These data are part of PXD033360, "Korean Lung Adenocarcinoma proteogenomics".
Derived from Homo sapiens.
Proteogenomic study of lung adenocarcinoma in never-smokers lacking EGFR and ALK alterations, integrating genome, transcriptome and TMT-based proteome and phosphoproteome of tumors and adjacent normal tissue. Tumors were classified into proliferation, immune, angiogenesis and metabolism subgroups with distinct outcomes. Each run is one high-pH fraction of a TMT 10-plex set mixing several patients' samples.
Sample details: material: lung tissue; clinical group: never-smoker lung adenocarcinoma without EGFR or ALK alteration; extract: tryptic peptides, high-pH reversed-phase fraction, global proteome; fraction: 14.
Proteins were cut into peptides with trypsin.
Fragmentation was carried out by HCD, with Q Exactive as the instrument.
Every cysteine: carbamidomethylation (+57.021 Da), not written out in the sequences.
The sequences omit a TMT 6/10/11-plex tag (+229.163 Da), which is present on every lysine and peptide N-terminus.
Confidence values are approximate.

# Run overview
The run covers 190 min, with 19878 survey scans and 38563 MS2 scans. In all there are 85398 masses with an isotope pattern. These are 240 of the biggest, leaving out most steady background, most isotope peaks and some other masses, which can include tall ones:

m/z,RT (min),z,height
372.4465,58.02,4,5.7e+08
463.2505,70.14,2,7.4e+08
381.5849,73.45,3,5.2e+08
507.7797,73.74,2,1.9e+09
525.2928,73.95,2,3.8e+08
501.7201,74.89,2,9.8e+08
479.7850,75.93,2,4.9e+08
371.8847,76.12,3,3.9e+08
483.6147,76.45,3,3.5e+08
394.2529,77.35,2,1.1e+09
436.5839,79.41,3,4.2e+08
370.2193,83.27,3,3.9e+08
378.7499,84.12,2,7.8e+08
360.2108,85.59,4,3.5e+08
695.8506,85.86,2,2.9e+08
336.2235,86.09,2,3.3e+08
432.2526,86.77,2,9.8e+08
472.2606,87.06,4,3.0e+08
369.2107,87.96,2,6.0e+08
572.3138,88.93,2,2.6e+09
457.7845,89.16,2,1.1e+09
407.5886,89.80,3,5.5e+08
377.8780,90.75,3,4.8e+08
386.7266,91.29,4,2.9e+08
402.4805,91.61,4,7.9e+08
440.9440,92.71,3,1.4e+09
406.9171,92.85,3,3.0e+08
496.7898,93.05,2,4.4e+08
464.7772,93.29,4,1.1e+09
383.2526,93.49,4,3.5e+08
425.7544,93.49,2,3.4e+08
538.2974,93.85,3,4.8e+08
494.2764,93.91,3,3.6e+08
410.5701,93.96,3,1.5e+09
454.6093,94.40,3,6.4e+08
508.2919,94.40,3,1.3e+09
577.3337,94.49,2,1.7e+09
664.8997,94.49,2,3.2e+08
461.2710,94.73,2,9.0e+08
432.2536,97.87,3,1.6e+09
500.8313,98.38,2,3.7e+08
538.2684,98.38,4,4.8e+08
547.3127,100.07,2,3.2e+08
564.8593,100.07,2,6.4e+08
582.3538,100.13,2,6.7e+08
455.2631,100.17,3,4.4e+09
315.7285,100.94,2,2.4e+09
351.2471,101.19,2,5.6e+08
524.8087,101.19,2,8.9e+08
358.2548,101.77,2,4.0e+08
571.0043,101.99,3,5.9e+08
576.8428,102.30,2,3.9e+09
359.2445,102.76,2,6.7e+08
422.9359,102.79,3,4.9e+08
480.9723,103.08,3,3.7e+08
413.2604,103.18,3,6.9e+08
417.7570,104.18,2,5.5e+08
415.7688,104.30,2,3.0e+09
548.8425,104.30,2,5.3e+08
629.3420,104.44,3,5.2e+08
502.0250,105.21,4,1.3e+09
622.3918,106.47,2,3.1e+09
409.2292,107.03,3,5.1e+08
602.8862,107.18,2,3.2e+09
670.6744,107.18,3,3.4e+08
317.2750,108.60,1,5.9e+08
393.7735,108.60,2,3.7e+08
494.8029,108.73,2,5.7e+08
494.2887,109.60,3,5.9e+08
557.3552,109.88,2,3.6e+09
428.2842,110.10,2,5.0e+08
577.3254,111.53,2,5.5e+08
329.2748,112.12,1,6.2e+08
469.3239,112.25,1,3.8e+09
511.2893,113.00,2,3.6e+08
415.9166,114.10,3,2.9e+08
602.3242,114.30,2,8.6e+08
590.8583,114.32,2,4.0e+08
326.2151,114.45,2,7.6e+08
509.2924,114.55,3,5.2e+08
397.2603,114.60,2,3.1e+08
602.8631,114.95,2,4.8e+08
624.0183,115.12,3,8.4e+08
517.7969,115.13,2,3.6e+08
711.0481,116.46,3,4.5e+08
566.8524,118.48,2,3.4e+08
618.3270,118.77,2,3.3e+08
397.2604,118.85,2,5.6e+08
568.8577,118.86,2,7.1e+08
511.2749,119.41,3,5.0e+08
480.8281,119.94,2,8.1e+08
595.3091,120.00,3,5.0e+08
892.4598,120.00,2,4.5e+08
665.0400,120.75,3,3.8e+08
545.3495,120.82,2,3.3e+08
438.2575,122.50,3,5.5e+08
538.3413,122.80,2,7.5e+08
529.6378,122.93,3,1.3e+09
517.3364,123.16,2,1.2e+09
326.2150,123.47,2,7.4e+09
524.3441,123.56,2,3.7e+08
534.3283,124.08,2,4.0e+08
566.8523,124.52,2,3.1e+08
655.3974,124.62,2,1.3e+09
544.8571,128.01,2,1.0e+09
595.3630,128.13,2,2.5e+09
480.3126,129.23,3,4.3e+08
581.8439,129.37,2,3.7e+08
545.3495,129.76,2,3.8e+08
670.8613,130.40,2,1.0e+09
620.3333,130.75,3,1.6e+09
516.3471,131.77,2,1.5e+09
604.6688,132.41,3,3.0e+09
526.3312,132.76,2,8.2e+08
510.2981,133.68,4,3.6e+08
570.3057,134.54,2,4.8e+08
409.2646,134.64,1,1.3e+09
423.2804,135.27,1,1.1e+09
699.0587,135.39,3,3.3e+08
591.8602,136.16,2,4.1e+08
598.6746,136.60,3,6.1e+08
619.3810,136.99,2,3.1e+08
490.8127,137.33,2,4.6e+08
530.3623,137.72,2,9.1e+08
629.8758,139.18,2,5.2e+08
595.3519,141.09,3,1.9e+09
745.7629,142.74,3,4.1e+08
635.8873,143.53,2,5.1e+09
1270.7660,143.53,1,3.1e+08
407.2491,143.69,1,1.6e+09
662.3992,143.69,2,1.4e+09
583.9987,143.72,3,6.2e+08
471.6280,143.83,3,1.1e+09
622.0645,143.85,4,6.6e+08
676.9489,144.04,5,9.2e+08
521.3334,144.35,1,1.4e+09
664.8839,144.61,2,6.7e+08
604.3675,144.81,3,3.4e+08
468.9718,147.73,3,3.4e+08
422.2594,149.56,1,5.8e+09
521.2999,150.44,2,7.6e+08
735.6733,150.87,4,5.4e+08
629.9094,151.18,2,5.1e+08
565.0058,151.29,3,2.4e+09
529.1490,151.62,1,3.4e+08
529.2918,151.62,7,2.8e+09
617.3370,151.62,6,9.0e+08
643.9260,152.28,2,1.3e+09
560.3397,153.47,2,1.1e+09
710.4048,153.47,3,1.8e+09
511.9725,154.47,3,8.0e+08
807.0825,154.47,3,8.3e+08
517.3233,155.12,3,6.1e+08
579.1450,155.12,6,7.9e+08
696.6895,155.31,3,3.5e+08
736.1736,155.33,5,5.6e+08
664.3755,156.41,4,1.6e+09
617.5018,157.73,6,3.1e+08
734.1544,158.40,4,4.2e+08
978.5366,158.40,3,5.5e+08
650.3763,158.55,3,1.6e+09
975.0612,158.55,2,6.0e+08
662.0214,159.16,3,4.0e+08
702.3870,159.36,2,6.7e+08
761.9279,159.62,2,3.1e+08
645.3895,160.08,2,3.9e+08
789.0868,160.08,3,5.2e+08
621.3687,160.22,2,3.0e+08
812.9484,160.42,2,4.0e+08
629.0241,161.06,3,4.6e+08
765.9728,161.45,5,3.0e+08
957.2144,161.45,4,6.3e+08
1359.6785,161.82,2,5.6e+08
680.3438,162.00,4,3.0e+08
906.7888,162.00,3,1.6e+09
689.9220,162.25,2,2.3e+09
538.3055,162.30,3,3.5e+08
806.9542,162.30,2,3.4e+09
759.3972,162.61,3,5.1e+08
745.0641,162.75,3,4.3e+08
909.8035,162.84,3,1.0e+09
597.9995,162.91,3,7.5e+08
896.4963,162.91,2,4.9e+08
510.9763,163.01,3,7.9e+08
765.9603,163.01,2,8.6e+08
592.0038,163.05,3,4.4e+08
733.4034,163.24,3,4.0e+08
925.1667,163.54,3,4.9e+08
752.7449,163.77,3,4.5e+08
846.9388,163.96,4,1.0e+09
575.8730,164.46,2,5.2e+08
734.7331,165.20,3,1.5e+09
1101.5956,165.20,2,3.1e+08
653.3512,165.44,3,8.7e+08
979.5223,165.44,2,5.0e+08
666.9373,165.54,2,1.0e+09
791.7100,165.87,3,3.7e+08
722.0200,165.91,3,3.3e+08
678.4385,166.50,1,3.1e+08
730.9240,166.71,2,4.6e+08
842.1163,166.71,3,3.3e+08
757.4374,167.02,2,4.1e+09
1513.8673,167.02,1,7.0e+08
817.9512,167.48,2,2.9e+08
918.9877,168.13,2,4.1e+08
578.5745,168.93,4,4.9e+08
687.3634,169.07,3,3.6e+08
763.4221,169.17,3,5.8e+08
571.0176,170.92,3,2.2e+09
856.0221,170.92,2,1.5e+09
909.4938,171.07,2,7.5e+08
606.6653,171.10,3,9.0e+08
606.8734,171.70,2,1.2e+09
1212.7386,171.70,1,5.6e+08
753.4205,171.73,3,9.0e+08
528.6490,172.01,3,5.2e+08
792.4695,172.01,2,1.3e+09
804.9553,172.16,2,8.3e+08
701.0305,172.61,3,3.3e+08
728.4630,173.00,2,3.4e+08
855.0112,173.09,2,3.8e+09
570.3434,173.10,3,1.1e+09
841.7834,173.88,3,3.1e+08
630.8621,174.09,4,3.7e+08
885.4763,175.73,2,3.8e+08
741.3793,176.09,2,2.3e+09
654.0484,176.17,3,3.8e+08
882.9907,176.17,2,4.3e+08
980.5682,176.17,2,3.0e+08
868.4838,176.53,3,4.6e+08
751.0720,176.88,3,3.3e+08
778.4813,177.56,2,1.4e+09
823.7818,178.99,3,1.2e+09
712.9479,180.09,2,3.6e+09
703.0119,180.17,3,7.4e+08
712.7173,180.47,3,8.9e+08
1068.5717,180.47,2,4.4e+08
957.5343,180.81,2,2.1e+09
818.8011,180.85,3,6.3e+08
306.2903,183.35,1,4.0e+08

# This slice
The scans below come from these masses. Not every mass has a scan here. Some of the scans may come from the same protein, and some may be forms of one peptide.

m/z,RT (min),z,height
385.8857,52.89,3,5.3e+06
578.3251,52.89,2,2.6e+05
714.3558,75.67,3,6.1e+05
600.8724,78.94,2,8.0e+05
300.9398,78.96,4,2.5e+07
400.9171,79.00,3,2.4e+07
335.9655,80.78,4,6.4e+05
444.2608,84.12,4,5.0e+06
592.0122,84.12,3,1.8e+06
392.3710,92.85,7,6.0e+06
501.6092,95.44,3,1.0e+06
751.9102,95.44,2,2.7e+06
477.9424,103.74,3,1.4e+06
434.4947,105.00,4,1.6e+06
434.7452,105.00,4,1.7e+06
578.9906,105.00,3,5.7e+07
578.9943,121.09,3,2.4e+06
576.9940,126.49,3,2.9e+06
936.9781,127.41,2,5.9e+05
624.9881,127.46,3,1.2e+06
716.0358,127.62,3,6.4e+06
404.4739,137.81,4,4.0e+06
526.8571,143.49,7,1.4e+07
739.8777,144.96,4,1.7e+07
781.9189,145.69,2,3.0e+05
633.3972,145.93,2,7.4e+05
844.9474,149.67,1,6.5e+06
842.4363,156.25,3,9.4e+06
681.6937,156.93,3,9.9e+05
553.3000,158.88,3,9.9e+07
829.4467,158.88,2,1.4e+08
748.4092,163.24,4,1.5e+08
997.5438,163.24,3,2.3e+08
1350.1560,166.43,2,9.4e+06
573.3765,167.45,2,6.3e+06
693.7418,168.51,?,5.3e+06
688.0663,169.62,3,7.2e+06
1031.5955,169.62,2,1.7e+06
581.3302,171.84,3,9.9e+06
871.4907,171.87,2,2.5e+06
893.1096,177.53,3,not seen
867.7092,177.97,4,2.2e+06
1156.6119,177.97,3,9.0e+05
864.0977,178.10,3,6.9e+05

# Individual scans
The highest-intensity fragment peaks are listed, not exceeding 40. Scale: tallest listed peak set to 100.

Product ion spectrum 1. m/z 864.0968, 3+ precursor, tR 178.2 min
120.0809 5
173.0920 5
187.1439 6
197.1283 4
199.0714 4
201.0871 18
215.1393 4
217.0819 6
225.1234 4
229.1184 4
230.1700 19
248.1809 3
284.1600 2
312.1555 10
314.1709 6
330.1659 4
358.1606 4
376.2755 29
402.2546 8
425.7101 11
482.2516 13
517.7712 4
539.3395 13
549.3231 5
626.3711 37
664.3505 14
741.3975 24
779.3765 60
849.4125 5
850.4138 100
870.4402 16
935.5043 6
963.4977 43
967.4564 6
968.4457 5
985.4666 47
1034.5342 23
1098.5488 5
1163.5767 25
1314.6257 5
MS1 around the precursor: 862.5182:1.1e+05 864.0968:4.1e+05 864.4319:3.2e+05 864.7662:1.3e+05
Assignments:
F immonium	120.08
internal AE-28	173.09
internal TL-28	187.14
internal TL-18	197.13
internal DT-18	199.07
internal AE	201.09
internal TL	215.14
internal DT	217.08
internal LD	229.12
cleaved tag	230.17
internal LDT-18	312.16
internal IAE	314.17
internal LDT	330.17
internal ELD	358.16
y1	376.28
b2	402.25
y2	539.34
b3	549.32
y3	626.37
b4	664.35
y4	741.40
b5	779.38
b6	850.41
y5	870.44
a7	935.50
b7	963.50
y6-18	967.46
y6-17	968.45
y6	985.47
b8	1034.53
y7	1098.55
b9	1163.58
y9	1314.63
Proposed sequence: TAFDDAIAELDTLN[Deamidated]EDSYK, 0.99
Source protein: 14-3-3 protein gamma (YWHAG, P61981)

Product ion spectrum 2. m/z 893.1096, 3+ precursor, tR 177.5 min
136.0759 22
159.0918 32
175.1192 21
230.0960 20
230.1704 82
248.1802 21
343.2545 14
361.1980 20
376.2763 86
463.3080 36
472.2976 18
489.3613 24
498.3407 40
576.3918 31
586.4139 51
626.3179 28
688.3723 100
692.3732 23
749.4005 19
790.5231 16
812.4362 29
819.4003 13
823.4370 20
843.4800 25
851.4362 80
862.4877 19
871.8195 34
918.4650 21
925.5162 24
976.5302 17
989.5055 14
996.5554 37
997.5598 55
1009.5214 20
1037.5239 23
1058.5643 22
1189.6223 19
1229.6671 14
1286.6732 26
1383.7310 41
Assignments:
Y immonium	136.08
W immonium	159.09
y1	175.12
cleaved tag	230.17
b1	343.25
y2	361.20
b2	472.30
b4	688.37
y12^2	692.37
y6	819.40
a5	823.44
b5	851.44
y7	918.47
y8	989.51
a6	1009.52
b6	1037.52
y10	1189.62
y11	1286.67
y12	1383.73
Proposed sequence: IETDYWPCPPSLAVVETEWR, 0.99
Source protein: Dematin (DMTN, Q08495)

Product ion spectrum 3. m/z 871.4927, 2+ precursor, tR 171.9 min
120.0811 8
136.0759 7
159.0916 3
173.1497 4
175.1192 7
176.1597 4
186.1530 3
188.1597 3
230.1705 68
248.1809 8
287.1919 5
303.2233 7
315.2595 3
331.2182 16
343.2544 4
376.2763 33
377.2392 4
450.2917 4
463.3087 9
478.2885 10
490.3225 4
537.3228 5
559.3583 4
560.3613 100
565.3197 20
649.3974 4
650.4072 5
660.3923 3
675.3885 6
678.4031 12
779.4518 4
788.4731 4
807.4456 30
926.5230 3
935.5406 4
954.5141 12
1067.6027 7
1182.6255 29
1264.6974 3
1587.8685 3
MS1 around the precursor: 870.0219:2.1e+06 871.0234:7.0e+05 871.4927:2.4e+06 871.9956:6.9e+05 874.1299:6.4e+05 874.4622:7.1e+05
Assignments:
F immonium	120.08
cleaved tag	230.17
a1	303.22
b1	331.22
y1	376.28
a2	450.29
y2	463.31
b2	478.29
a3	537.32
y3	560.36
b3	565.32
a4	650.41
b4-18	660.39
y4	675.39
b4	678.40
a5	779.45
y5	788.47
b5	807.45
a6	926.52
y6	935.54
b6	954.51
b7	1067.60
b8	1182.63
y9	1264.70
Proposed sequence: TFSLEFLDPSK, 0.99
Source protein: Lysosomal phospholipase A and acyltransferase (PLA2G15, Q8NCC3)

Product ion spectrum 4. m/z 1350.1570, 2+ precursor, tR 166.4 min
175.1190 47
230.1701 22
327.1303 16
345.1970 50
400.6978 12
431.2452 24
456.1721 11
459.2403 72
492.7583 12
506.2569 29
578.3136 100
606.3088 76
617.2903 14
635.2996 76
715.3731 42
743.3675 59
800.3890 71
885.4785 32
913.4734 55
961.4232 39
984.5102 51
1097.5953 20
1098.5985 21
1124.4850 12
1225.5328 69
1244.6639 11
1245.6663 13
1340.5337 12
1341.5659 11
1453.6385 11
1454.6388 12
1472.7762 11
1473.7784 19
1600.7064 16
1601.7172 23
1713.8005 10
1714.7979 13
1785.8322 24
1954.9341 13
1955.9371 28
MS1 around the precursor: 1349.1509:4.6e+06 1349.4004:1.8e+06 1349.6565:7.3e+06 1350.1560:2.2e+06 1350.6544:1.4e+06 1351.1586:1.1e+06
Assignments:
y1	175.12
cleaved tag	230.17
internal PND	327.13
b1	345.20
a2	431.25
internal PNDE	456.17
b2	459.24
y4	506.26
a3	578.31
b3	606.31
y5-18	617.29
y5	635.30
a4	715.37
b4	743.37
b5	800.39
a6	885.48
b6	913.47
y8	961.42
b7	984.51
b8	1097.60
b8 iso1	1098.60
y9	1124.49
y10	1225.53
b9	1244.66
b9 iso1	1245.67
y12	1453.64
y12 iso1	1454.64
b11	1472.78
b11 iso1	1473.78
y13	1600.71
y13 iso1	1601.72
y14	1713.80
y14 iso1	1714.80
y17	1954.93
y17 iso1	1955.94
Proposed sequence: DNFHGLAIFLDTYPNDETTER isolated at M+2, 0.99
Source protein: Vesicular integral-membrane protein VIP36 (LMAN2, Q12907)

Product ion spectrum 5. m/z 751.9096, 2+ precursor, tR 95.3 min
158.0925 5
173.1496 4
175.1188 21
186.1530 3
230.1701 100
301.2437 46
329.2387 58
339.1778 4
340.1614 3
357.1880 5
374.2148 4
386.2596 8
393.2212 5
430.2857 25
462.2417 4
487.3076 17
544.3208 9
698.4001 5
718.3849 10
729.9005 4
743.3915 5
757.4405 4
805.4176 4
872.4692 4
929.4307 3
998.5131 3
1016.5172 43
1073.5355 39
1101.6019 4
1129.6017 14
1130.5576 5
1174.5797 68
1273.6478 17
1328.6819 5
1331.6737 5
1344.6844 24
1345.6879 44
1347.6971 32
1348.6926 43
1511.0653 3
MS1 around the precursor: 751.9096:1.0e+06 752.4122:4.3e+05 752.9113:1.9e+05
Assignments:
y1-17	158.09
y1	175.12
cleaved tag	230.17
a1	301.24
b1	329.24
y3-17	357.19
y3	374.21
b2	430.29
b3	487.31
y5	544.32
b5	698.40
y7	718.38
parent-17^2	743.39
y8	805.42
b7	872.47
b9-18	998.51
b9	1016.52
y11	1073.54
b10	1129.60
y12	1174.58
Proposed sequence: VTGPNSSSGIQAR, 0.99
Source protein: FYN-binding protein 1 (FYB1, O15117)

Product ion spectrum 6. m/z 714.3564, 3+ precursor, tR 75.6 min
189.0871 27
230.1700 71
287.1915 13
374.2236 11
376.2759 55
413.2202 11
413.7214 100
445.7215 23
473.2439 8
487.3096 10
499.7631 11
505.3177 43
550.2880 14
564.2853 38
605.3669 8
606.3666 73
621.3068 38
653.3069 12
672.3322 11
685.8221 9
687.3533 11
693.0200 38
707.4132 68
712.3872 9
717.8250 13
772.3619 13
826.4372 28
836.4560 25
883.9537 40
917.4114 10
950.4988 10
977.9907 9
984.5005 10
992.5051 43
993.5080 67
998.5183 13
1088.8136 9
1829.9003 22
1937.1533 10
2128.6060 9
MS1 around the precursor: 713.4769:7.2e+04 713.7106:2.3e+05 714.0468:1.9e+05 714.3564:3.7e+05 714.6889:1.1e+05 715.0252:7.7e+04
Assignments:
cleaved tag	230.17
y1	376.28
b5^2	445.72
y2-18	487.31
y2	505.32
y3	606.37
b9^2	653.31
parent-64^3	693.02
y4	707.41
b10^2	717.83
b5-64	826.44
y5	836.46
y6	950.50
b7-64	998.52
Proposed sequence: RM[Oxidation]QNDTAENETTEK, 0.99
Source protein: Caldesmon (CALD1, Q05682)

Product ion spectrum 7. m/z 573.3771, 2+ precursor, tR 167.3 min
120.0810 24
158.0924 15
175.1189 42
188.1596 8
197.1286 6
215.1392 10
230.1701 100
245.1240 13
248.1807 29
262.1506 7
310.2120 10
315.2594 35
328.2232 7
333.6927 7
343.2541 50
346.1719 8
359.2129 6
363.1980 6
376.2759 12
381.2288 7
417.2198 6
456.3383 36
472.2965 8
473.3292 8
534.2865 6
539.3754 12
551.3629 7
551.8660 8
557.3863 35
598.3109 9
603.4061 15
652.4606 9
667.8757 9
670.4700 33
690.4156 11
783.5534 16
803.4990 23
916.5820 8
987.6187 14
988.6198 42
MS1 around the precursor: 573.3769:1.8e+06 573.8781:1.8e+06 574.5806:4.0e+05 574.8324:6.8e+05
Assignments:
y1-17	158.09
y1	175.12
internal LT-18	197.13
internal LT	215.14
cleaved tag	230.17
y2-17	245.12
y2	262.15
internal LTL-18	310.21
a1	315.26
internal LTL	328.22
b1	343.25
y3-17	346.17
y3	363.20
b2	456.34
b3-18	539.38
b3	557.39
b4-18	652.46
b4	670.47
y6	690.42
b5	783.55
y7	803.50
Proposed sequence: ILTLLTSR, 0.99
Source protein: Annexin A5 (ANXA5, P08758)

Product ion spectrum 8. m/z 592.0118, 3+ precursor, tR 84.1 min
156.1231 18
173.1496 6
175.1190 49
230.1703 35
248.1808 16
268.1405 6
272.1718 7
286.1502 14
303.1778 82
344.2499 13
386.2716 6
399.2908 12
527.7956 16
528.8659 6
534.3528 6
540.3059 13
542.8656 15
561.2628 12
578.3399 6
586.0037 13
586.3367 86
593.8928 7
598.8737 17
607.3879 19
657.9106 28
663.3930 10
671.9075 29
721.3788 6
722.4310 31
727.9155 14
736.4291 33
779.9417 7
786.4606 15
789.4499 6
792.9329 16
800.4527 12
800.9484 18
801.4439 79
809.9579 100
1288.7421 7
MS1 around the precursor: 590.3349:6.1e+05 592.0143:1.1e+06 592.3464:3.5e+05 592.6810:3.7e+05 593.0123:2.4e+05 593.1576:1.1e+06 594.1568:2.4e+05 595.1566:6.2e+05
Assignments:
y1	175.12
cleaved tag	230.17
y2-17	286.15
y2	303.18
b1	386.27
b5-17^2	534.35
b5^2	542.87
y4	561.26
parent-18^3	586.00
parent-17^3	586.34
b6-17^2	598.87
b6^2	607.39
b7-17^2	663.39
b7^2	671.91
b8-17^2	727.92
b8^2	736.43
b9^2	800.45
b9^2 iso1	800.95
Proposed sequence: RKVLEEEEQR, 0.99
Source protein: Caldesmon (CALD1, Q05682)

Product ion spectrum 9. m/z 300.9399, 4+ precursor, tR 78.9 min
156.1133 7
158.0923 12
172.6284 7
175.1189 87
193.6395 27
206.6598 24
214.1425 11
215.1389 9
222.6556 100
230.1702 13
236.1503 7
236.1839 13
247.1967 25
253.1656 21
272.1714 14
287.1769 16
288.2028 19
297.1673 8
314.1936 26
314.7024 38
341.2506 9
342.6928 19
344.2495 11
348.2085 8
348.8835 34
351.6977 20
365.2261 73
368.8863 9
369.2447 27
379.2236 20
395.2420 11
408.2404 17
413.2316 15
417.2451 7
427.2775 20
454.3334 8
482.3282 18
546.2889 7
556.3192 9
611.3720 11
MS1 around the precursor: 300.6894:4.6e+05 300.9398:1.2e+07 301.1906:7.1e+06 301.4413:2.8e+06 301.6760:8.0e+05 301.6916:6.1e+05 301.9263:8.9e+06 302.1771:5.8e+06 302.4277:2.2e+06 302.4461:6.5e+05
Assignments:
y1-17	158.09
y1	175.12
b1^2	193.64
y3-17^2	214.14
y3^2	222.66
cleaved tag	230.17
y4^2	287.18
y2-17	314.19
b3^2	314.70
y5-18^2	342.69
y5^2	351.70
b4^2	379.22
y6^2	408.24
y3-17	427.28
b2-17	482.33
y4-17	556.32
b3-17	611.37
Proposed sequence: RLEELRR, 0.99
Source protein: Caldesmon (CALD1, Q05682)

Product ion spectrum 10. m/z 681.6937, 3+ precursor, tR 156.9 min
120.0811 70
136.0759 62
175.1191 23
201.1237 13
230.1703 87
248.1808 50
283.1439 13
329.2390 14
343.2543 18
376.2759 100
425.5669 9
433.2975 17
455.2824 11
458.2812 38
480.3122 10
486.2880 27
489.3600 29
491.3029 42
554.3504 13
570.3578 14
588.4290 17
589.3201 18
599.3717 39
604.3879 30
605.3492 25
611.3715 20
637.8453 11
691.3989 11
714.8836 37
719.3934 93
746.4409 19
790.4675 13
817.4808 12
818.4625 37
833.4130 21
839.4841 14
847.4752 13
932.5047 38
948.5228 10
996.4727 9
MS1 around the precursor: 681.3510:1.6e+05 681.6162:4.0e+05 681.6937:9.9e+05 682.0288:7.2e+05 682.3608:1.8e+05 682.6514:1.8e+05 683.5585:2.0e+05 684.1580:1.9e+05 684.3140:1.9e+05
Assignments:
F immonium	120.08
Y immonium	136.08
cleaved tag	230.17
b1	329.24
y1	376.28
b2	458.28
y2	491.30
y3	604.39
b3	605.35
a4	691.40
b4	719.39
a5	790.47
b5	818.46
y5	847.48
b6	932.50
y6	948.52
Proposed sequence: VEFNVNYTQDLDK, 0.90
Source protein: NIF3-like protein 1 (NIF3L1, Q9GZT8)

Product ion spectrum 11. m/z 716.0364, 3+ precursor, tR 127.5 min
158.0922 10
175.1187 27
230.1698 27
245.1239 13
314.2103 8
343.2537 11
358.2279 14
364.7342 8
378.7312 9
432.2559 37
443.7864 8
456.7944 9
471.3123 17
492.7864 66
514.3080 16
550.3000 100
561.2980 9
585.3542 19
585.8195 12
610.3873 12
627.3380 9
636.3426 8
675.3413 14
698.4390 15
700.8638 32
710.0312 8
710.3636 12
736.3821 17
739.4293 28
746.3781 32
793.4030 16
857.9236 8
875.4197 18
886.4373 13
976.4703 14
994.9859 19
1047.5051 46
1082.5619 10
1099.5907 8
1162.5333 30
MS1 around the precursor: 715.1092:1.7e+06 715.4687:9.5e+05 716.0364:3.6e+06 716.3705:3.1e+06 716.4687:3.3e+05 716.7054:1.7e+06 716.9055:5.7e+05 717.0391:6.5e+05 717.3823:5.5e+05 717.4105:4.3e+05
Assignments:
y1-17	158.09
y1	175.12
cleaved tag	230.17
y2-17	245.12
b3^2	314.21
b1	343.25
b4^2	378.73
y4	432.26
b2	471.31
b6^2	492.79
b7^2	550.30
y5	561.30
b8^2	585.82
b3-17	610.39
b9-18^2	627.34
b9^2	636.34
y6	675.34
b10^2	700.86
parent-18^3	710.03
parent-17^3	710.36
b11^2	736.38
b4-17	739.43
y7	746.38
b12^2	793.40
b13^2	857.92
y8	875.42
b14^2	886.44
y9	976.47
y10	1047.51
b7-17	1082.56
b7	1099.59
y11	1162.53
Proposed sequence: LQRELDDATEANEGLSR, 0.99
Source protein: Myosin-10 (MYH10, P35580)

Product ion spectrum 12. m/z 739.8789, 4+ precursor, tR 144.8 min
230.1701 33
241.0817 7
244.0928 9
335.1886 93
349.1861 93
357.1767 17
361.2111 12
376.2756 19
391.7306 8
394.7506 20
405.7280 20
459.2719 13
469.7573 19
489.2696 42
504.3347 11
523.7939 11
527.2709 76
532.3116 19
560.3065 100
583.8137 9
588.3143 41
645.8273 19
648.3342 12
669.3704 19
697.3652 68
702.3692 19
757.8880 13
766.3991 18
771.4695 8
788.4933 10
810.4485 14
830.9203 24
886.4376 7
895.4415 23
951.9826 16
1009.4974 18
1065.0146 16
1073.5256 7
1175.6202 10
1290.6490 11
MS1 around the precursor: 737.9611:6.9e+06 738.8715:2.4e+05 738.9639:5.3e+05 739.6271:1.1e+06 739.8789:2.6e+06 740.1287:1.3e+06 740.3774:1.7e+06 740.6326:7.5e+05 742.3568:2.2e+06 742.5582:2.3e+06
Assignments:
cleaved tag	230.17
internal QD	244.09
b4^2	349.19
internal IQD	357.18
b1	361.21
y1	376.28
y5^2	394.75
b5^2	405.73
y6^2	459.27
b6^2	469.76
b2	489.27
y2	504.33
y7^2	523.79
b7^2	527.27
a3	532.31
b3	560.31
b8^2	583.81
y8^2	588.31
y9^2	645.83
b9^2	648.33
a4	669.37
b4	697.37
y10^2	702.37
y11-17^2	757.89
y11^2	766.40
y5-17	771.47
y5	788.49
b5	810.45
y12^2	830.92
y13-18^2	886.44
y13^2	895.44
y14^2	951.98
y15^2	1009.50
y16-17^2	1065.01
y16^2	1073.53
y8	1175.62
y9	1290.65
Proposed sequence: MQAHIQDLEEQLDEEEGARQK isolated at M+1, 0.99
Source protein: Myosin-10 (MYH10, P35580)

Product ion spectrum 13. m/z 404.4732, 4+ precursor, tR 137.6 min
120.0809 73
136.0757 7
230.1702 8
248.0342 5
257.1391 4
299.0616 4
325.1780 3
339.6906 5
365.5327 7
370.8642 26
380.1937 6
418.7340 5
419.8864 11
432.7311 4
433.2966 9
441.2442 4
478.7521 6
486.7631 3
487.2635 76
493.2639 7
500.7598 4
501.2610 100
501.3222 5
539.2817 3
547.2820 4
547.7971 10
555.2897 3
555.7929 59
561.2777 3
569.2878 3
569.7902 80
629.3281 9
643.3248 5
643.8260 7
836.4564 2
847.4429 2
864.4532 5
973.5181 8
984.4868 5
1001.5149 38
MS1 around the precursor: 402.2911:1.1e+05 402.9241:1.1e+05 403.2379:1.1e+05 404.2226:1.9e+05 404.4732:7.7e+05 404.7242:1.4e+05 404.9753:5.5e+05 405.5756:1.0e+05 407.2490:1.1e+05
Assignments:
F immonium	120.08
Y immonium	136.08
cleaved tag	230.17
b3^2	339.69
b6^3	380.19
b4^2	432.73
b5^2	501.26
b6-17^2	561.28
b6^2	569.79
b7^2	643.32
b7^2 iso1	643.83
a4	836.46
b4	864.45
a5	973.52
b5-17	984.49
b5	1001.51
Proposed sequence: YREWHHFLVV, 0.90
Source protein: Phosphatidylethanolamine-binding protein 1 (PEBP1, P30086)

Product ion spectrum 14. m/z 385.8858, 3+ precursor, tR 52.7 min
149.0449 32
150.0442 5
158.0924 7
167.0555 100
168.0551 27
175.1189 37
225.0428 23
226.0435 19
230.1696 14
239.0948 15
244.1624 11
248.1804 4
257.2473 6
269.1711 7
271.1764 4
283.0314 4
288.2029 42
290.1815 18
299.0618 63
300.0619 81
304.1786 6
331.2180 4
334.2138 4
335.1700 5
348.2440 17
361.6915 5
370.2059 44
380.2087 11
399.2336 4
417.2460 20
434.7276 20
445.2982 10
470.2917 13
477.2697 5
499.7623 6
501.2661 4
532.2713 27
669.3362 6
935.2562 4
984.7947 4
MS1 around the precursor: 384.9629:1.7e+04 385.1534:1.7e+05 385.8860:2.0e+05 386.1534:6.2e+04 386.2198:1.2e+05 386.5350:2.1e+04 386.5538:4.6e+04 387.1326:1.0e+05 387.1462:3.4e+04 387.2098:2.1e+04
Assignments:
y1-17	158.09
y1	175.12
cleaved tag	230.17
b2^2	244.16
y2-17	271.18
y2	288.20
b3-17^2	304.18
b1	331.22
y5^2	335.17
b4-17^2	361.69
b4^2	370.21
parent-17^3	380.21
y3-18	399.23
y3	417.25
b5^2	434.73
b2-17	470.29
y4	532.27
y5	669.34
Proposed sequence: TRHDEIR, 0.99
Source protein: Pituitary tumor-transforming gene 1 protein-interacting protein (PTTG1IP, P53801)

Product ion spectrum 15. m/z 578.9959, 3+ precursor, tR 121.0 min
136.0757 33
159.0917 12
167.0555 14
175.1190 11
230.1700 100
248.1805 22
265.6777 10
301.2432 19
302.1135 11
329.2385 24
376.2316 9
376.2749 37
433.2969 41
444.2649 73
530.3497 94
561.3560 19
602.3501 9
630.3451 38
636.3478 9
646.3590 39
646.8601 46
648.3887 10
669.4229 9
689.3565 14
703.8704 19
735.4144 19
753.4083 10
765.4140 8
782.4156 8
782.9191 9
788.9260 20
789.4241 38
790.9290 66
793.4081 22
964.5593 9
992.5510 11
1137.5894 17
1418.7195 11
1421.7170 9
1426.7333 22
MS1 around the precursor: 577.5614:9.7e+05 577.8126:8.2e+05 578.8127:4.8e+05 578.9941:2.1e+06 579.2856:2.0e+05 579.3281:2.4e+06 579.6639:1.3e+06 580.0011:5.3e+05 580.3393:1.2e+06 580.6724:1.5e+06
Assignments:
Y immonium	136.08
W immonium	159.09
cleaved tag	230.17
y3^2	265.68
a1	301.24
internal DW	302.11
b1	329.24
y1	376.27
y2	433.30
b2	444.26
y3	530.35
a3	602.35
b3	630.35
y8^2	646.36
y8^2 iso1	646.86
y4-17	669.42
y9^2	703.87
a4	765.41
b4	793.41
Proposed sequence: VDWYQQRPGK, 0.99
Source protein: Immunoglobulin lambda variable 9-49 (IGLV9-49, A0A0B4J1Y8)

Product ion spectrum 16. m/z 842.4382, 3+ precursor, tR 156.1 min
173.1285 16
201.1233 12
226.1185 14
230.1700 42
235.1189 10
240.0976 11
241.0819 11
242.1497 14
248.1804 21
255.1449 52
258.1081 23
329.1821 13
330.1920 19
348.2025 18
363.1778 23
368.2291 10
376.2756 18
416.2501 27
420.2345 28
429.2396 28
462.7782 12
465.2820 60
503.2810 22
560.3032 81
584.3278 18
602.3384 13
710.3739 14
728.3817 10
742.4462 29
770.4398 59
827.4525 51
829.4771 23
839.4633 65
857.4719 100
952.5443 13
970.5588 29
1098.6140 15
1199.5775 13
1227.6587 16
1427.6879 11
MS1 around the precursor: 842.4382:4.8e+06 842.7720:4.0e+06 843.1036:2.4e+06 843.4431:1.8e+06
Assignments:
internal LS-28	173.13
internal LS	201.12
internal QP	226.12
cleaved tag	230.17
internal HP	235.12
internal QE-18	240.10
internal LQ	242.15
y2	255.14
internal QE	258.11
internal SLQ	329.18
internal HPL	348.20
internal PQH	363.18
y3	368.23
b1	416.25
y4	465.28
b2	503.28
b3	560.30
y5	602.34
internal PQHPLH	710.37
a5	742.45
b5	770.44
y7	827.45
a6	829.48
b6-18	839.46
b6	857.47
b7-18	952.54
b7	970.56
b8	1098.61
y10	1199.58
b9	1227.66
y12	1427.69
Proposed sequence: WSGPLSLQEVDEQPQHPLHV, 0.99
Source protein: Phosphatidylethanolamine-binding protein 1 (PEBP1, P30086)

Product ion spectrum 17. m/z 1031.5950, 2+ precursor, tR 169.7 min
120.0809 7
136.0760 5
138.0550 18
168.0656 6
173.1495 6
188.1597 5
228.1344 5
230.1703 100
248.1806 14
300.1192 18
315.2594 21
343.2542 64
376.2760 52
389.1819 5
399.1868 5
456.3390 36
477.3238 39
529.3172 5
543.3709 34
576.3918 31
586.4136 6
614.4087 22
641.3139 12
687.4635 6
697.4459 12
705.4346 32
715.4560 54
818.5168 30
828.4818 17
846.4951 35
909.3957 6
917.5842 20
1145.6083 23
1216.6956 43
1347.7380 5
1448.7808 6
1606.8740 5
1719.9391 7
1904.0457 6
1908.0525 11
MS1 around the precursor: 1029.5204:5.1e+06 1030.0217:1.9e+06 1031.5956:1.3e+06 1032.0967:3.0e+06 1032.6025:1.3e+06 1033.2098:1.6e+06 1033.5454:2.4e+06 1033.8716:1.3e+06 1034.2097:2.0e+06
Assignments:
cleaved tag	230.17
internal PSD	300.12
a1	315.26
b1	343.25
y1	376.28
internal PSDV	399.19
b2	456.34
y2	477.32
b3	543.37
y3	576.39
a4	586.41
b4	614.41
internal PSDVLE	641.31
a5	687.46
b5-18	697.45
y4	705.43
b5	715.46
y5	818.52
b6-18	828.48
b6	846.50
y6	917.58
b9	1145.61
y9	1216.70
y10	1347.74
y11	1448.78
y14	1719.94
Proposed sequence: LLSATMPSDVLEVTK, 0.99
Source protein: Eukaryotic initiation factor 4A-I (EIF4A1, P60842)

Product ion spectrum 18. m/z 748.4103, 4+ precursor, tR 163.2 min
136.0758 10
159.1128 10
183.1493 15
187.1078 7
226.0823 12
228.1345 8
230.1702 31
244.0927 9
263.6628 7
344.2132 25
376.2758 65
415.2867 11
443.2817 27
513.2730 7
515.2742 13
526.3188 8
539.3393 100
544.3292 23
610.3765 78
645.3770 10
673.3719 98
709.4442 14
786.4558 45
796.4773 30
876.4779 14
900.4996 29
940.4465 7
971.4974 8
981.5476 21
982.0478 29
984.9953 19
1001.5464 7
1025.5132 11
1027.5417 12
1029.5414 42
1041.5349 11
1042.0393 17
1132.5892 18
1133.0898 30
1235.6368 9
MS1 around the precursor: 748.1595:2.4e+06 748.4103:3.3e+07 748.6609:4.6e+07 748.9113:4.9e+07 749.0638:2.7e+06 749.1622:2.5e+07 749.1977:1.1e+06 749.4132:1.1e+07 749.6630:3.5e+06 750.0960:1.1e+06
Assignments:
Y immonium	136.08
internal SV-28	159.11
internal SV	187.11
internal NE-18	226.08
internal LN	228.13
cleaved tag	230.17
internal NE	244.09
b1	344.21
y1	376.28
a2	415.29
b2	443.28
b3-18	526.32
y2	539.34
b3	544.33
y3	610.38
a4	645.38
b4	673.37
y4	709.44
b5	786.46
y5	796.48
y13^2	876.48
b6	900.50
y15^2	981.55
y15^2 iso1	982.05
b15^2	985.00
a7	1001.55
b7	1029.54
b16^2	1041.53
b16^2 iso1	1042.04
b18-18^2	1132.59
b18-17^2	1133.09
Proposed sequence: NVTELNEPLSNEERNLLSVAYK, 0.99
Source protein: 14-3-3 protein gamma (YWHAG, P61981)

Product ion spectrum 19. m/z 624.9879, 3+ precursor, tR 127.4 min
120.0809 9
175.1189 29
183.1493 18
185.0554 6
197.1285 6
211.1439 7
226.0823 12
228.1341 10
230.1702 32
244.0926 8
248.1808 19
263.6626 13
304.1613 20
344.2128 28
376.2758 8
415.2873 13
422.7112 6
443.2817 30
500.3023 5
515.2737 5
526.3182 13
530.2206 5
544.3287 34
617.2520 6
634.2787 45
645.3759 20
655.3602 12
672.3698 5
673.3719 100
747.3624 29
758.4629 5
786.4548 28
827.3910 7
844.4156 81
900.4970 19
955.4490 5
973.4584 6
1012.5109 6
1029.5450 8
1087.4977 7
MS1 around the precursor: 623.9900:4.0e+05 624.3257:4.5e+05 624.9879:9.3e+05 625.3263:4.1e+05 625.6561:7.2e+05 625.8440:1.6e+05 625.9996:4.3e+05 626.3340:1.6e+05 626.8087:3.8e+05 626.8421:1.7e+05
Relative to scan 18, the neutral mass is about 1117.67 Da lighter. Recurring here: that scan's b1, b2, b3, b4, b5, b6 and b7. Moved by the same mass, divided by the ion's charge: scan 18's y15^2 to 422.71 (y7^2 here).
Assignments:
y1	175.12
internal PL-28	183.15
internal PL	211.14
internal NE-18	226.08
internal LN	228.13
cleaved tag	230.17
internal NE	244.09
y2	304.16
b1	344.21
a2	415.29
y7^2	422.71
b2	443.28
b3-18	526.32
y4-17	530.22
b3	544.33
y5-17	617.25
y5	634.28
a4	645.38
b4-18	655.36
b4	673.37
y6	747.36
a5	758.46
b5	786.45
y7-17	827.39
y7	844.42
b6	900.50
y8-18	955.45
y8	973.46
b7-17	1012.51
b7	1029.55
y9	1087.50
Proposed sequence: NVTELNEPLSNEER, 0.99
Source protein: 14-3-3 protein gamma (YWHAG, P61981)

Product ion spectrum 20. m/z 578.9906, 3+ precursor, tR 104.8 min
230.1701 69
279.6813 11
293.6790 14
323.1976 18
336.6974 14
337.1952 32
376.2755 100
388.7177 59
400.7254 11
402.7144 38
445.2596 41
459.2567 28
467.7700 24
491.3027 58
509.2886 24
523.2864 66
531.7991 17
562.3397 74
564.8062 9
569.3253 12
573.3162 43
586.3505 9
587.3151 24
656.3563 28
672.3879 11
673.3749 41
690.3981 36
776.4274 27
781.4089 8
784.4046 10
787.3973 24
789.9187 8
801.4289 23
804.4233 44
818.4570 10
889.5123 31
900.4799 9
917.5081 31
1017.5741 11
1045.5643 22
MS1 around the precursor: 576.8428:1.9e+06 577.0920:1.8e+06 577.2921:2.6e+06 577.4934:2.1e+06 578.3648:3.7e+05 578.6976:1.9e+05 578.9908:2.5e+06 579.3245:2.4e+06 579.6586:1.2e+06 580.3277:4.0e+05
Assignments:
cleaved tag	230.17
b3^2	293.68
y4-18^2	336.70
b4^2	337.20
y1	376.28
y5-18^2	400.73
b5^2	402.71
b6^2	459.26
y2	491.30
b7^2	523.29
y7^2	531.80
y3	562.34
b3-17	569.33
parent-17^3	573.32
b3	586.35
b8^2	587.32
b4-17	656.36
y4-18	672.39
y4	690.40
a5	776.43
b5-17	787.40
y5-17	801.43
b5	804.42
y5	818.46
a6	889.51
b6-17	900.48
b6	917.51
a7	1017.57
b7	1045.56
Proposed sequence: RAESMLQQADK, 0.99
Source protein: Plastin-3 (PLS3, P13797)

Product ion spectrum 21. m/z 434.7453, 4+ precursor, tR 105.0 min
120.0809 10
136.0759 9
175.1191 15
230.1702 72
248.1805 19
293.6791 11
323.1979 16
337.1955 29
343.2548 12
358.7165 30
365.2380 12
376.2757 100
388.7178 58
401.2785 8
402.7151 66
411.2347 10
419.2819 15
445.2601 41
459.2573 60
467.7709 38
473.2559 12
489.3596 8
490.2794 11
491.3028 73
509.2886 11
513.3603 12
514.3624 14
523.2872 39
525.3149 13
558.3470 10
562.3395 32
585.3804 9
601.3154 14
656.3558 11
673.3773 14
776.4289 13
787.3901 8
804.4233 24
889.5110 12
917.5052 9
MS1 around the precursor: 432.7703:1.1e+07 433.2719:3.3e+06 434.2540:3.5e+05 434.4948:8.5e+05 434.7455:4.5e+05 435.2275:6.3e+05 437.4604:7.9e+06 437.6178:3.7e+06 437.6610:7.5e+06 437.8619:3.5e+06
Assignments:
cleaved tag	230.17
b3^2	293.68
b4^2	337.20
y1	376.28
b5^2	402.72
b6^2	459.26
y2	491.30
b7^2	523.29
y3	562.34
b4-17	656.36
b4	673.38
a5	776.43
b5-17	787.39
b5	804.42
a6	889.51
b6	917.51
Proposed sequence: RAESMLQQADK isolated at M+1, 0.99
Source protein: Plastin-3 (PLS3, P13797)

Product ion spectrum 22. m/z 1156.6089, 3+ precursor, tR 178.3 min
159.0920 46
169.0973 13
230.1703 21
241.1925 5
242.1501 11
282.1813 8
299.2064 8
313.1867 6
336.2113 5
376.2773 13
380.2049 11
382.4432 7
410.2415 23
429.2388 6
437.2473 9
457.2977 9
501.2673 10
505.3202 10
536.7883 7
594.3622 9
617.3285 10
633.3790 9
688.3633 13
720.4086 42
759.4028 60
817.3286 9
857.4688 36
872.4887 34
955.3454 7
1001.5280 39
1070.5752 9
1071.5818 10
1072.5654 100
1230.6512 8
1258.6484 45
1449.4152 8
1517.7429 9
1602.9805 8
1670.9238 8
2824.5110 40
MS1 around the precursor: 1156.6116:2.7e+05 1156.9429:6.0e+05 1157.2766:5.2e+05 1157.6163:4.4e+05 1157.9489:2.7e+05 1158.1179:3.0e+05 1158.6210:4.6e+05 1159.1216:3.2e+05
Assignments:
W immonium	159.09
internal PA	169.10
cleaved tag	230.17
internal LQ	242.15
internal PAL	282.18
internal ALQ	313.19
y1	376.28
internal PALQ	410.24
y5^2	429.24
b3	457.30
y2	505.32
internal PALQIA	594.36
b4	617.33
y3	633.38
b5	688.36
y4	720.41
b6	759.40
y5	857.47
b7	872.49
b8	1001.53
y8	1070.58
y8 iso1	1071.58
b9	1072.57
a10	1230.65
b10	1258.65
y12	1517.74
Proposed sequence: AGVCAALEAWPALQIAVENGFGGVHSQEK, 0.99
Source protein: Pre-rRNA-processing protein TSR2 homolog (TSR2, Q969E8)

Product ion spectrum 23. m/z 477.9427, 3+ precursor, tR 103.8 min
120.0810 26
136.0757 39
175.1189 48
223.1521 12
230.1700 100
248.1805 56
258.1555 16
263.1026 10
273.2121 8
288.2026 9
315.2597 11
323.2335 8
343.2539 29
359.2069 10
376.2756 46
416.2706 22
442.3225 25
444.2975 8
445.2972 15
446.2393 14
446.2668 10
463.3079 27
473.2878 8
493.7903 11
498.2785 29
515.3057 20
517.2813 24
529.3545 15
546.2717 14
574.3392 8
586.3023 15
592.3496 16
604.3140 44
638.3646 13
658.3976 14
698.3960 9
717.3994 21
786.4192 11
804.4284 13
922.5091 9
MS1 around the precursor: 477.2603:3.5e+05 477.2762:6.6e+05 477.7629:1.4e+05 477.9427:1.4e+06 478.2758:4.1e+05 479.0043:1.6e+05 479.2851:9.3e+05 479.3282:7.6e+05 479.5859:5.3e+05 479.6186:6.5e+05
Assignments:
y1	175.12
cleaved tag	230.17
y4^2	258.16
y9^2	493.79
y4-17	498.28
y4	515.31
b3	517.28
b4-18	586.30
b4	604.31
y6-17	698.40
b5	717.40
b6-18	786.42
b6	804.43
Proposed sequence: TDASLSLPSRR, 0.99
Source protein: Caldesmon (CALD1, Q05682)

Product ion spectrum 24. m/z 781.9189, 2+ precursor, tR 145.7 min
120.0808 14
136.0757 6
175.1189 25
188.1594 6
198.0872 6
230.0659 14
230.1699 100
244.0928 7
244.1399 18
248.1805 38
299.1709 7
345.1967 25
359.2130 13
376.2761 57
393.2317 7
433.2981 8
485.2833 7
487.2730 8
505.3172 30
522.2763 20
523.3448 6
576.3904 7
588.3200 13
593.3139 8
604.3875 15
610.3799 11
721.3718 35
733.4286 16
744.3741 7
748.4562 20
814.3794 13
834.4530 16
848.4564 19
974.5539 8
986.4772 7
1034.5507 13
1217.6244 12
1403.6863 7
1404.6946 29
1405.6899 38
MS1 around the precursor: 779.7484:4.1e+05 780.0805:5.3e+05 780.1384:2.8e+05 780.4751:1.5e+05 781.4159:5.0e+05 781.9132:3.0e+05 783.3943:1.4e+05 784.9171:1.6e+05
Assignments: no ion series assigned
Proposed sequence: no reliable match

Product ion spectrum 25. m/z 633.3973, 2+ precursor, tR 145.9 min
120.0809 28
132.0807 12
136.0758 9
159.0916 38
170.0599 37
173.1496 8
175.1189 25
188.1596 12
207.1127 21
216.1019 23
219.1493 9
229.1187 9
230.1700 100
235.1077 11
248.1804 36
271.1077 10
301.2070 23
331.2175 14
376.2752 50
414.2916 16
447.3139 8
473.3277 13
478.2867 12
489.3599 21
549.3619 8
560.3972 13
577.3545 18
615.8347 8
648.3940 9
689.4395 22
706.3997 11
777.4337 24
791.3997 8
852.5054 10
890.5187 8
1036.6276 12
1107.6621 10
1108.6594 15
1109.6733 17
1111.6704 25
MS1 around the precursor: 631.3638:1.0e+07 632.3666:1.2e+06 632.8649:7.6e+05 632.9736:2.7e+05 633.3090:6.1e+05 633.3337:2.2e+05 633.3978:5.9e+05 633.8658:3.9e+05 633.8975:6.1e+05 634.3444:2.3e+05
Assignments:
Y immonium	136.08
cleaved tag	230.17
b1	301.21
y1	376.28
b2	414.29
y2	489.36
a3	549.36
y3	560.40
b3	577.35
y4	689.44
b4	706.40
b5	777.43
y5	852.51
b6	890.52
Proposed sequence: ALYEALK, 0.90; else ALYEAIK, 0.10
Source protein: Apolipoprotein L3 (APOL3, O95236) (or a close relative)

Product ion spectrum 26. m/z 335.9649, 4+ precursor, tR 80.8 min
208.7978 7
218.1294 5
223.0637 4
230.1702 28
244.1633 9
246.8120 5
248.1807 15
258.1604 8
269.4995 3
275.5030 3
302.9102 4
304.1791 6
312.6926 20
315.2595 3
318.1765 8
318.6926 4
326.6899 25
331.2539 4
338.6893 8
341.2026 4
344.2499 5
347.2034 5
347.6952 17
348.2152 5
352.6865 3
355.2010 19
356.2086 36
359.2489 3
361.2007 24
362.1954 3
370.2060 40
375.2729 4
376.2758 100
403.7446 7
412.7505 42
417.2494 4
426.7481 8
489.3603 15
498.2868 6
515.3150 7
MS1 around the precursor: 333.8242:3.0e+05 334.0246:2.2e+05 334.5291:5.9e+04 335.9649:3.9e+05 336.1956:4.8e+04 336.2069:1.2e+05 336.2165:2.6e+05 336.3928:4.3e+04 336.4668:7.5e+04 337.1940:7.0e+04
Assignments:
b3^3	218.13
cleaved tag	230.17
b2^2	258.16
b3-17^2	318.18
b3^2	326.69
y1-17	359.25
b4-18^2	361.20
b4^2	370.21
y1	376.28
b5^2	426.75
y2	489.36
b2-17	498.29
b2	515.32
Proposed sequence: REHSLIK, 0.98
Source protein: Vesicular integral-membrane protein VIP36 (LMAN2, Q12907)

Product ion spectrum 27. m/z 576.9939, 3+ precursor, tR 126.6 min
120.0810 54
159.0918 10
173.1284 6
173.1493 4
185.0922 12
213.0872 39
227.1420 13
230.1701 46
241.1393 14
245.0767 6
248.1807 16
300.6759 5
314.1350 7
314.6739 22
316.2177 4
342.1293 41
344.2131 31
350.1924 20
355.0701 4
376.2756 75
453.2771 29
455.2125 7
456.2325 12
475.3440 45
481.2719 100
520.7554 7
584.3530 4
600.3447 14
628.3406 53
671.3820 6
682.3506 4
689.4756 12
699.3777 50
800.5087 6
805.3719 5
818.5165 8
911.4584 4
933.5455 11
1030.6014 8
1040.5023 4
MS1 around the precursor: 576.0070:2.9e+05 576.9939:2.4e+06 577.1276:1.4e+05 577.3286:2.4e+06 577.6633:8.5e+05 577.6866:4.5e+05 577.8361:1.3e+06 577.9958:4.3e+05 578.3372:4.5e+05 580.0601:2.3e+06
Assignments:
F immonium	120.08
internal PD-28	185.09
internal PD	213.09
cleaved tag	230.17
b2^2	241.14
internal DE	245.08
b3^2	314.67
a1	316.22
internal PDE	342.13
b1	344.21
b4^2	350.19
y1	376.28
a2	453.28
internal PDEL	455.21
b6^2	456.23
y2	475.34
b2	481.27
b7^2	520.76
a3	600.34
b3	628.34
a4	671.38
b4-17	682.35
y4	689.48
b4	699.38
y5-18	800.51
y5	818.52
b6	911.46
y6	933.55
y7	1030.60
b7	1040.50
Proposed sequence: NHFAPDELTVK, 0.99
Source protein: Heat shock protein beta-1 (HSPB1, P04792)

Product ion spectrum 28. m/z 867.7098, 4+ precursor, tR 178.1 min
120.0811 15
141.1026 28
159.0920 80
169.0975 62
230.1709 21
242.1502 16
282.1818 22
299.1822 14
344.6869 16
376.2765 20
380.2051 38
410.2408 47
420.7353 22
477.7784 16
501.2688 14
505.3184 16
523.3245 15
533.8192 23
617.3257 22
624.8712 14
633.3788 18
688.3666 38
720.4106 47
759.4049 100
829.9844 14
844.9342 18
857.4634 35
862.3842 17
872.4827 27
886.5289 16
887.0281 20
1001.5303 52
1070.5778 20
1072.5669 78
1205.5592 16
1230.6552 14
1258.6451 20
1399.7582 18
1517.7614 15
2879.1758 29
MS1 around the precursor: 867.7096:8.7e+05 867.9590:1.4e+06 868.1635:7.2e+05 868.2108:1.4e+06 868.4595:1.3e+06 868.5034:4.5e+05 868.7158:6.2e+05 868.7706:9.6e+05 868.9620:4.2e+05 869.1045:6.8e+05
Same neutral mass as scan 22, in a different charge state and at about the same time. Recurring here: scan 22's b10, y1, y2, y3, y4, y5, y8 and y12.
Assignments:
F immonium	120.08
internal PA-28	141.10
W immonium	159.09
internal PA	169.10
cleaved tag	230.17
internal LQ	242.15
internal PAL	282.18
y1	376.28
internal PALQ	410.24
y2	505.32
internal PALQI	523.32
b4	617.33
y3	633.38
b5	688.37
y4	720.41
b6	759.40
y5	857.46
b7	872.48
b8	1001.53
y8	1070.58
b9	1072.57
a10	1230.66
b10	1258.65
y12	1517.76
Proposed sequence: AGVCAALEAWPALQIAVENGFGGVHSQEK, 0.99
Source protein: Pre-rRNA-processing protein TSR2 homolog (TSR2, Q969E8)

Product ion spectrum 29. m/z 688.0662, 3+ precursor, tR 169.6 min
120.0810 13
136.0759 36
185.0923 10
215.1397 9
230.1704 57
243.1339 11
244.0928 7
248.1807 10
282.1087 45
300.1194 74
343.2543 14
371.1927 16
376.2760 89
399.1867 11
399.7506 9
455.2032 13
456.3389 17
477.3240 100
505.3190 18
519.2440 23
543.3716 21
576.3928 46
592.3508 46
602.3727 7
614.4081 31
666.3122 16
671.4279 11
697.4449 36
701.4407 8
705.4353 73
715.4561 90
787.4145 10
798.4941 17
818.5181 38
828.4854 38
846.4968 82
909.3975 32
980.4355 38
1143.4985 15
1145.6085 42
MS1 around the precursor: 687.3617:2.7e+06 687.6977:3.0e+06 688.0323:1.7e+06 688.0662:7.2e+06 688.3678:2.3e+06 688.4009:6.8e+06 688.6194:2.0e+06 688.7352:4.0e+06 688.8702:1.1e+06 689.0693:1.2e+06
The same neutral mass as scan 17, at another charge and at about the same time. Shared peaks include that scan's b5, b6, b9, y1, y2, y3, y4 and y5.
Assignments:
internal PS	185.09
internal LE-28	215.14
cleaved tag	230.17
internal LE	243.13
internal PSD-18	282.11
internal PSD	300.12
b1	343.25
y1	376.28
internal PSDV	399.19
b2	456.34
y2	477.32
b3	543.37
y3	576.39
b4	614.41
b5-18	697.44
y4	705.44
b5	715.46
y5	818.52
b6-18	828.49
b6	846.50
b9	1145.61
Proposed sequence: LLSATMPSDVLEVTK, 0.99
Source protein: Eukaryotic initiation factor 4A-I (EIF4A1, P60842)

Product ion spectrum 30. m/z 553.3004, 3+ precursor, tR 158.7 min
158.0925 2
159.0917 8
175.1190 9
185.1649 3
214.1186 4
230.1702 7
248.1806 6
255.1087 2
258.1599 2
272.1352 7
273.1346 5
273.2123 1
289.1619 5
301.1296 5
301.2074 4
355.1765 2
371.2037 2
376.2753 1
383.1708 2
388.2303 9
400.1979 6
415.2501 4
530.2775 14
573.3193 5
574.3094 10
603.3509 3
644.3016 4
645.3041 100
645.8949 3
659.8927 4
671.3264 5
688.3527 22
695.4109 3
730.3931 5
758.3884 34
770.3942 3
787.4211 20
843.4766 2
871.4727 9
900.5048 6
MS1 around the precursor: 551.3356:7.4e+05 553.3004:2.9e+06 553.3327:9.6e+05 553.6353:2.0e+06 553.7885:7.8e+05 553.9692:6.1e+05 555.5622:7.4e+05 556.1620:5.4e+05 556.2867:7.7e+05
Assignments:
y1-17	158.09
W immonium	159.09
y1	175.12
internal VN	214.12
cleaved tag	230.17
y2-17	272.14
internal NW-28	273.13
a1	273.21
y2	289.16
internal NW	301.13
b1	301.21
y3-17	371.20
y3	388.23
internal VNW	400.20
b2	415.25
b3	530.28
y4	574.31
b4	645.30
y5-17	671.33
y5	688.35
a5	730.39
b5	758.39
y6-17	770.39
y6	787.42
a6	843.48
b6	871.47
y7	900.50
Proposed sequence: ANDDIIVNWVNR, 0.99
Source protein: Plastin-3 (PLS3, P13797)

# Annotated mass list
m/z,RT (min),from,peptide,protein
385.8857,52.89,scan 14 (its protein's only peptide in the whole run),TRHDEIR,PTTG1IP (rests on one peptide)
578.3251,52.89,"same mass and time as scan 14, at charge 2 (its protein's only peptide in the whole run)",TRHDEIR,PTTG1IP (rests on one peptide)
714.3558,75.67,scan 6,RM[Oxidation]QNDTAENETTEK,CALD1
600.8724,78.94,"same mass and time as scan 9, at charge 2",RLEELRR,CALD1
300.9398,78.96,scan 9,RLEELRR,CALD1
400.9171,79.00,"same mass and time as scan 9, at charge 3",RLEELRR,CALD1
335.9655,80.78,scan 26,REHSLIK,LMAN2
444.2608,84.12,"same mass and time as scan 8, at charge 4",RKVLEEEEQR,CALD1
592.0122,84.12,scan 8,RKVLEEEEQR,CALD1
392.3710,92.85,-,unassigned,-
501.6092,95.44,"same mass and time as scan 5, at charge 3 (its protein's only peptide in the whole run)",VTGPNSSSGIQAR,FYB1 (rests on one peptide)
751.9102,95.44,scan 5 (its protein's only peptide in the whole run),VTGPNSSSGIQAR,FYB1 (rests on one peptide)
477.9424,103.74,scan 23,TDASLSLPSRR,CALD1
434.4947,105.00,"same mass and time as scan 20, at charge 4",RAESMLQQADK,PLS3
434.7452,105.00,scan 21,RAESMLQQADK isolated at M+1,PLS3
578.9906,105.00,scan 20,RAESMLQQADK,PLS3
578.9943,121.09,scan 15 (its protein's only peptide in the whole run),VDWYQQRPGK,IGLV9-49 (rests on one peptide)
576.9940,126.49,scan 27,NHFAPDELTVK,HSPB1
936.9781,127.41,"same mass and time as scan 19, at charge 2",NVTELNEPLSNEER,YWHAG
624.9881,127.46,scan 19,NVTELNEPLSNEER,YWHAG
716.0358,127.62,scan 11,LQRELDDATEANEGLSR,MYH10
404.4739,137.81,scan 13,YREWHHFLVV,PEBP1
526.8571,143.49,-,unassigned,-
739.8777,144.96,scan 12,MQAHIQDLEEQLDEEEGARQK isolated at M+1,MYH10
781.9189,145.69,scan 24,unassigned,-
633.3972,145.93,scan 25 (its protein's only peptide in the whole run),ALYEALK,APOL3 (or a close relative) (rests on one peptide)
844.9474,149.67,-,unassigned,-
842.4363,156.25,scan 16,WSGPLSLQEVDEQPQHPLHV,PEBP1
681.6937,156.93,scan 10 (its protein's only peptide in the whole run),VEFNVNYTQDLDK,NIF3L1 (rests on one peptide)
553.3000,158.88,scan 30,ANDDIIVNWVNR,PLS3
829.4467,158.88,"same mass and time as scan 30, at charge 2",ANDDIIVNWVNR,PLS3
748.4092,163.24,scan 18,NVTELNEPLSNEERNLLSVAYK,YWHAG
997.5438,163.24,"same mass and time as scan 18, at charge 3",NVTELNEPLSNEERNLLSVAYK,YWHAG
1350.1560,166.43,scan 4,DNFHGLAIFLDTYPNDETTER isolated at M+2,LMAN2
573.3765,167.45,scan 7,ILTLLTSR,ANXA5
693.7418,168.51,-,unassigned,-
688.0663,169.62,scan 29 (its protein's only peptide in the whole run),LLSATMPSDVLEVTK,EIF4A1 (rests on one peptide)
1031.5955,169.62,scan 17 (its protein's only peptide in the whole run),LLSATMPSDVLEVTK,EIF4A1 (rests on one peptide)
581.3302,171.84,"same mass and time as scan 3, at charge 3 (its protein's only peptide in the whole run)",TFSLEFLDPSK,PLA2G15 (rests on one peptide)
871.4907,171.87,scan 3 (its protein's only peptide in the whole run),TFSLEFLDPSK,PLA2G15 (rests on one peptide)
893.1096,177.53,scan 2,IETDYWPCPPSLAVVETEWR,DMTN
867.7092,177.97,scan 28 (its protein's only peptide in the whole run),AGVCAALEAWPALQIAVENGFGGVHSQEK,TSR2 (rests on one peptide)
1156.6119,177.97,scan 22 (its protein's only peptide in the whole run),AGVCAALEAWPALQIAVENGFGGVHSQEK,TSR2 (rests on one peptide)
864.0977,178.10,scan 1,TAFDDAIAELDTLN[Deamidated]EDSYK,YWHAG

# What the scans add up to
- Scans 1, 18 and 19: 3 peptides of 14-3-3 protein gamma (YWHAG, P61981). These scans cover residues 29-50 and 199-217 of its 247 residues.
- Scans 4 and 26: 2 peptides of Vesicular integral-membrane protein VIP36 (LMAN2, Q12907). These scans cover residues 56-62 and 152-172 of its 356 residues.
- Scans 6, 8, 9 and 23: 4 peptides of Caldesmon (CALD1, Q05682). These scans cover residues 126-149, 535-541 and 576-585 of its 793 residues.
- Scans 11 and 12: 2 peptides of Myosin-10 (MYH10, P35580). These scans cover residues 948-968 and 1903-1919 of its 1976 residues.
- Scans 13 and 16: 2 peptides of Phosphatidylethanolamine-binding protein 1 (PEBP1, P30086). These scans cover residues 8-27 and 81-90 of its 187 residues.
- Scans 20, 21 and 30: 2 peptides of Plastin-3 (PLS3, P13797). These scans cover residues 336-346 and 519-530 of its 630 residues.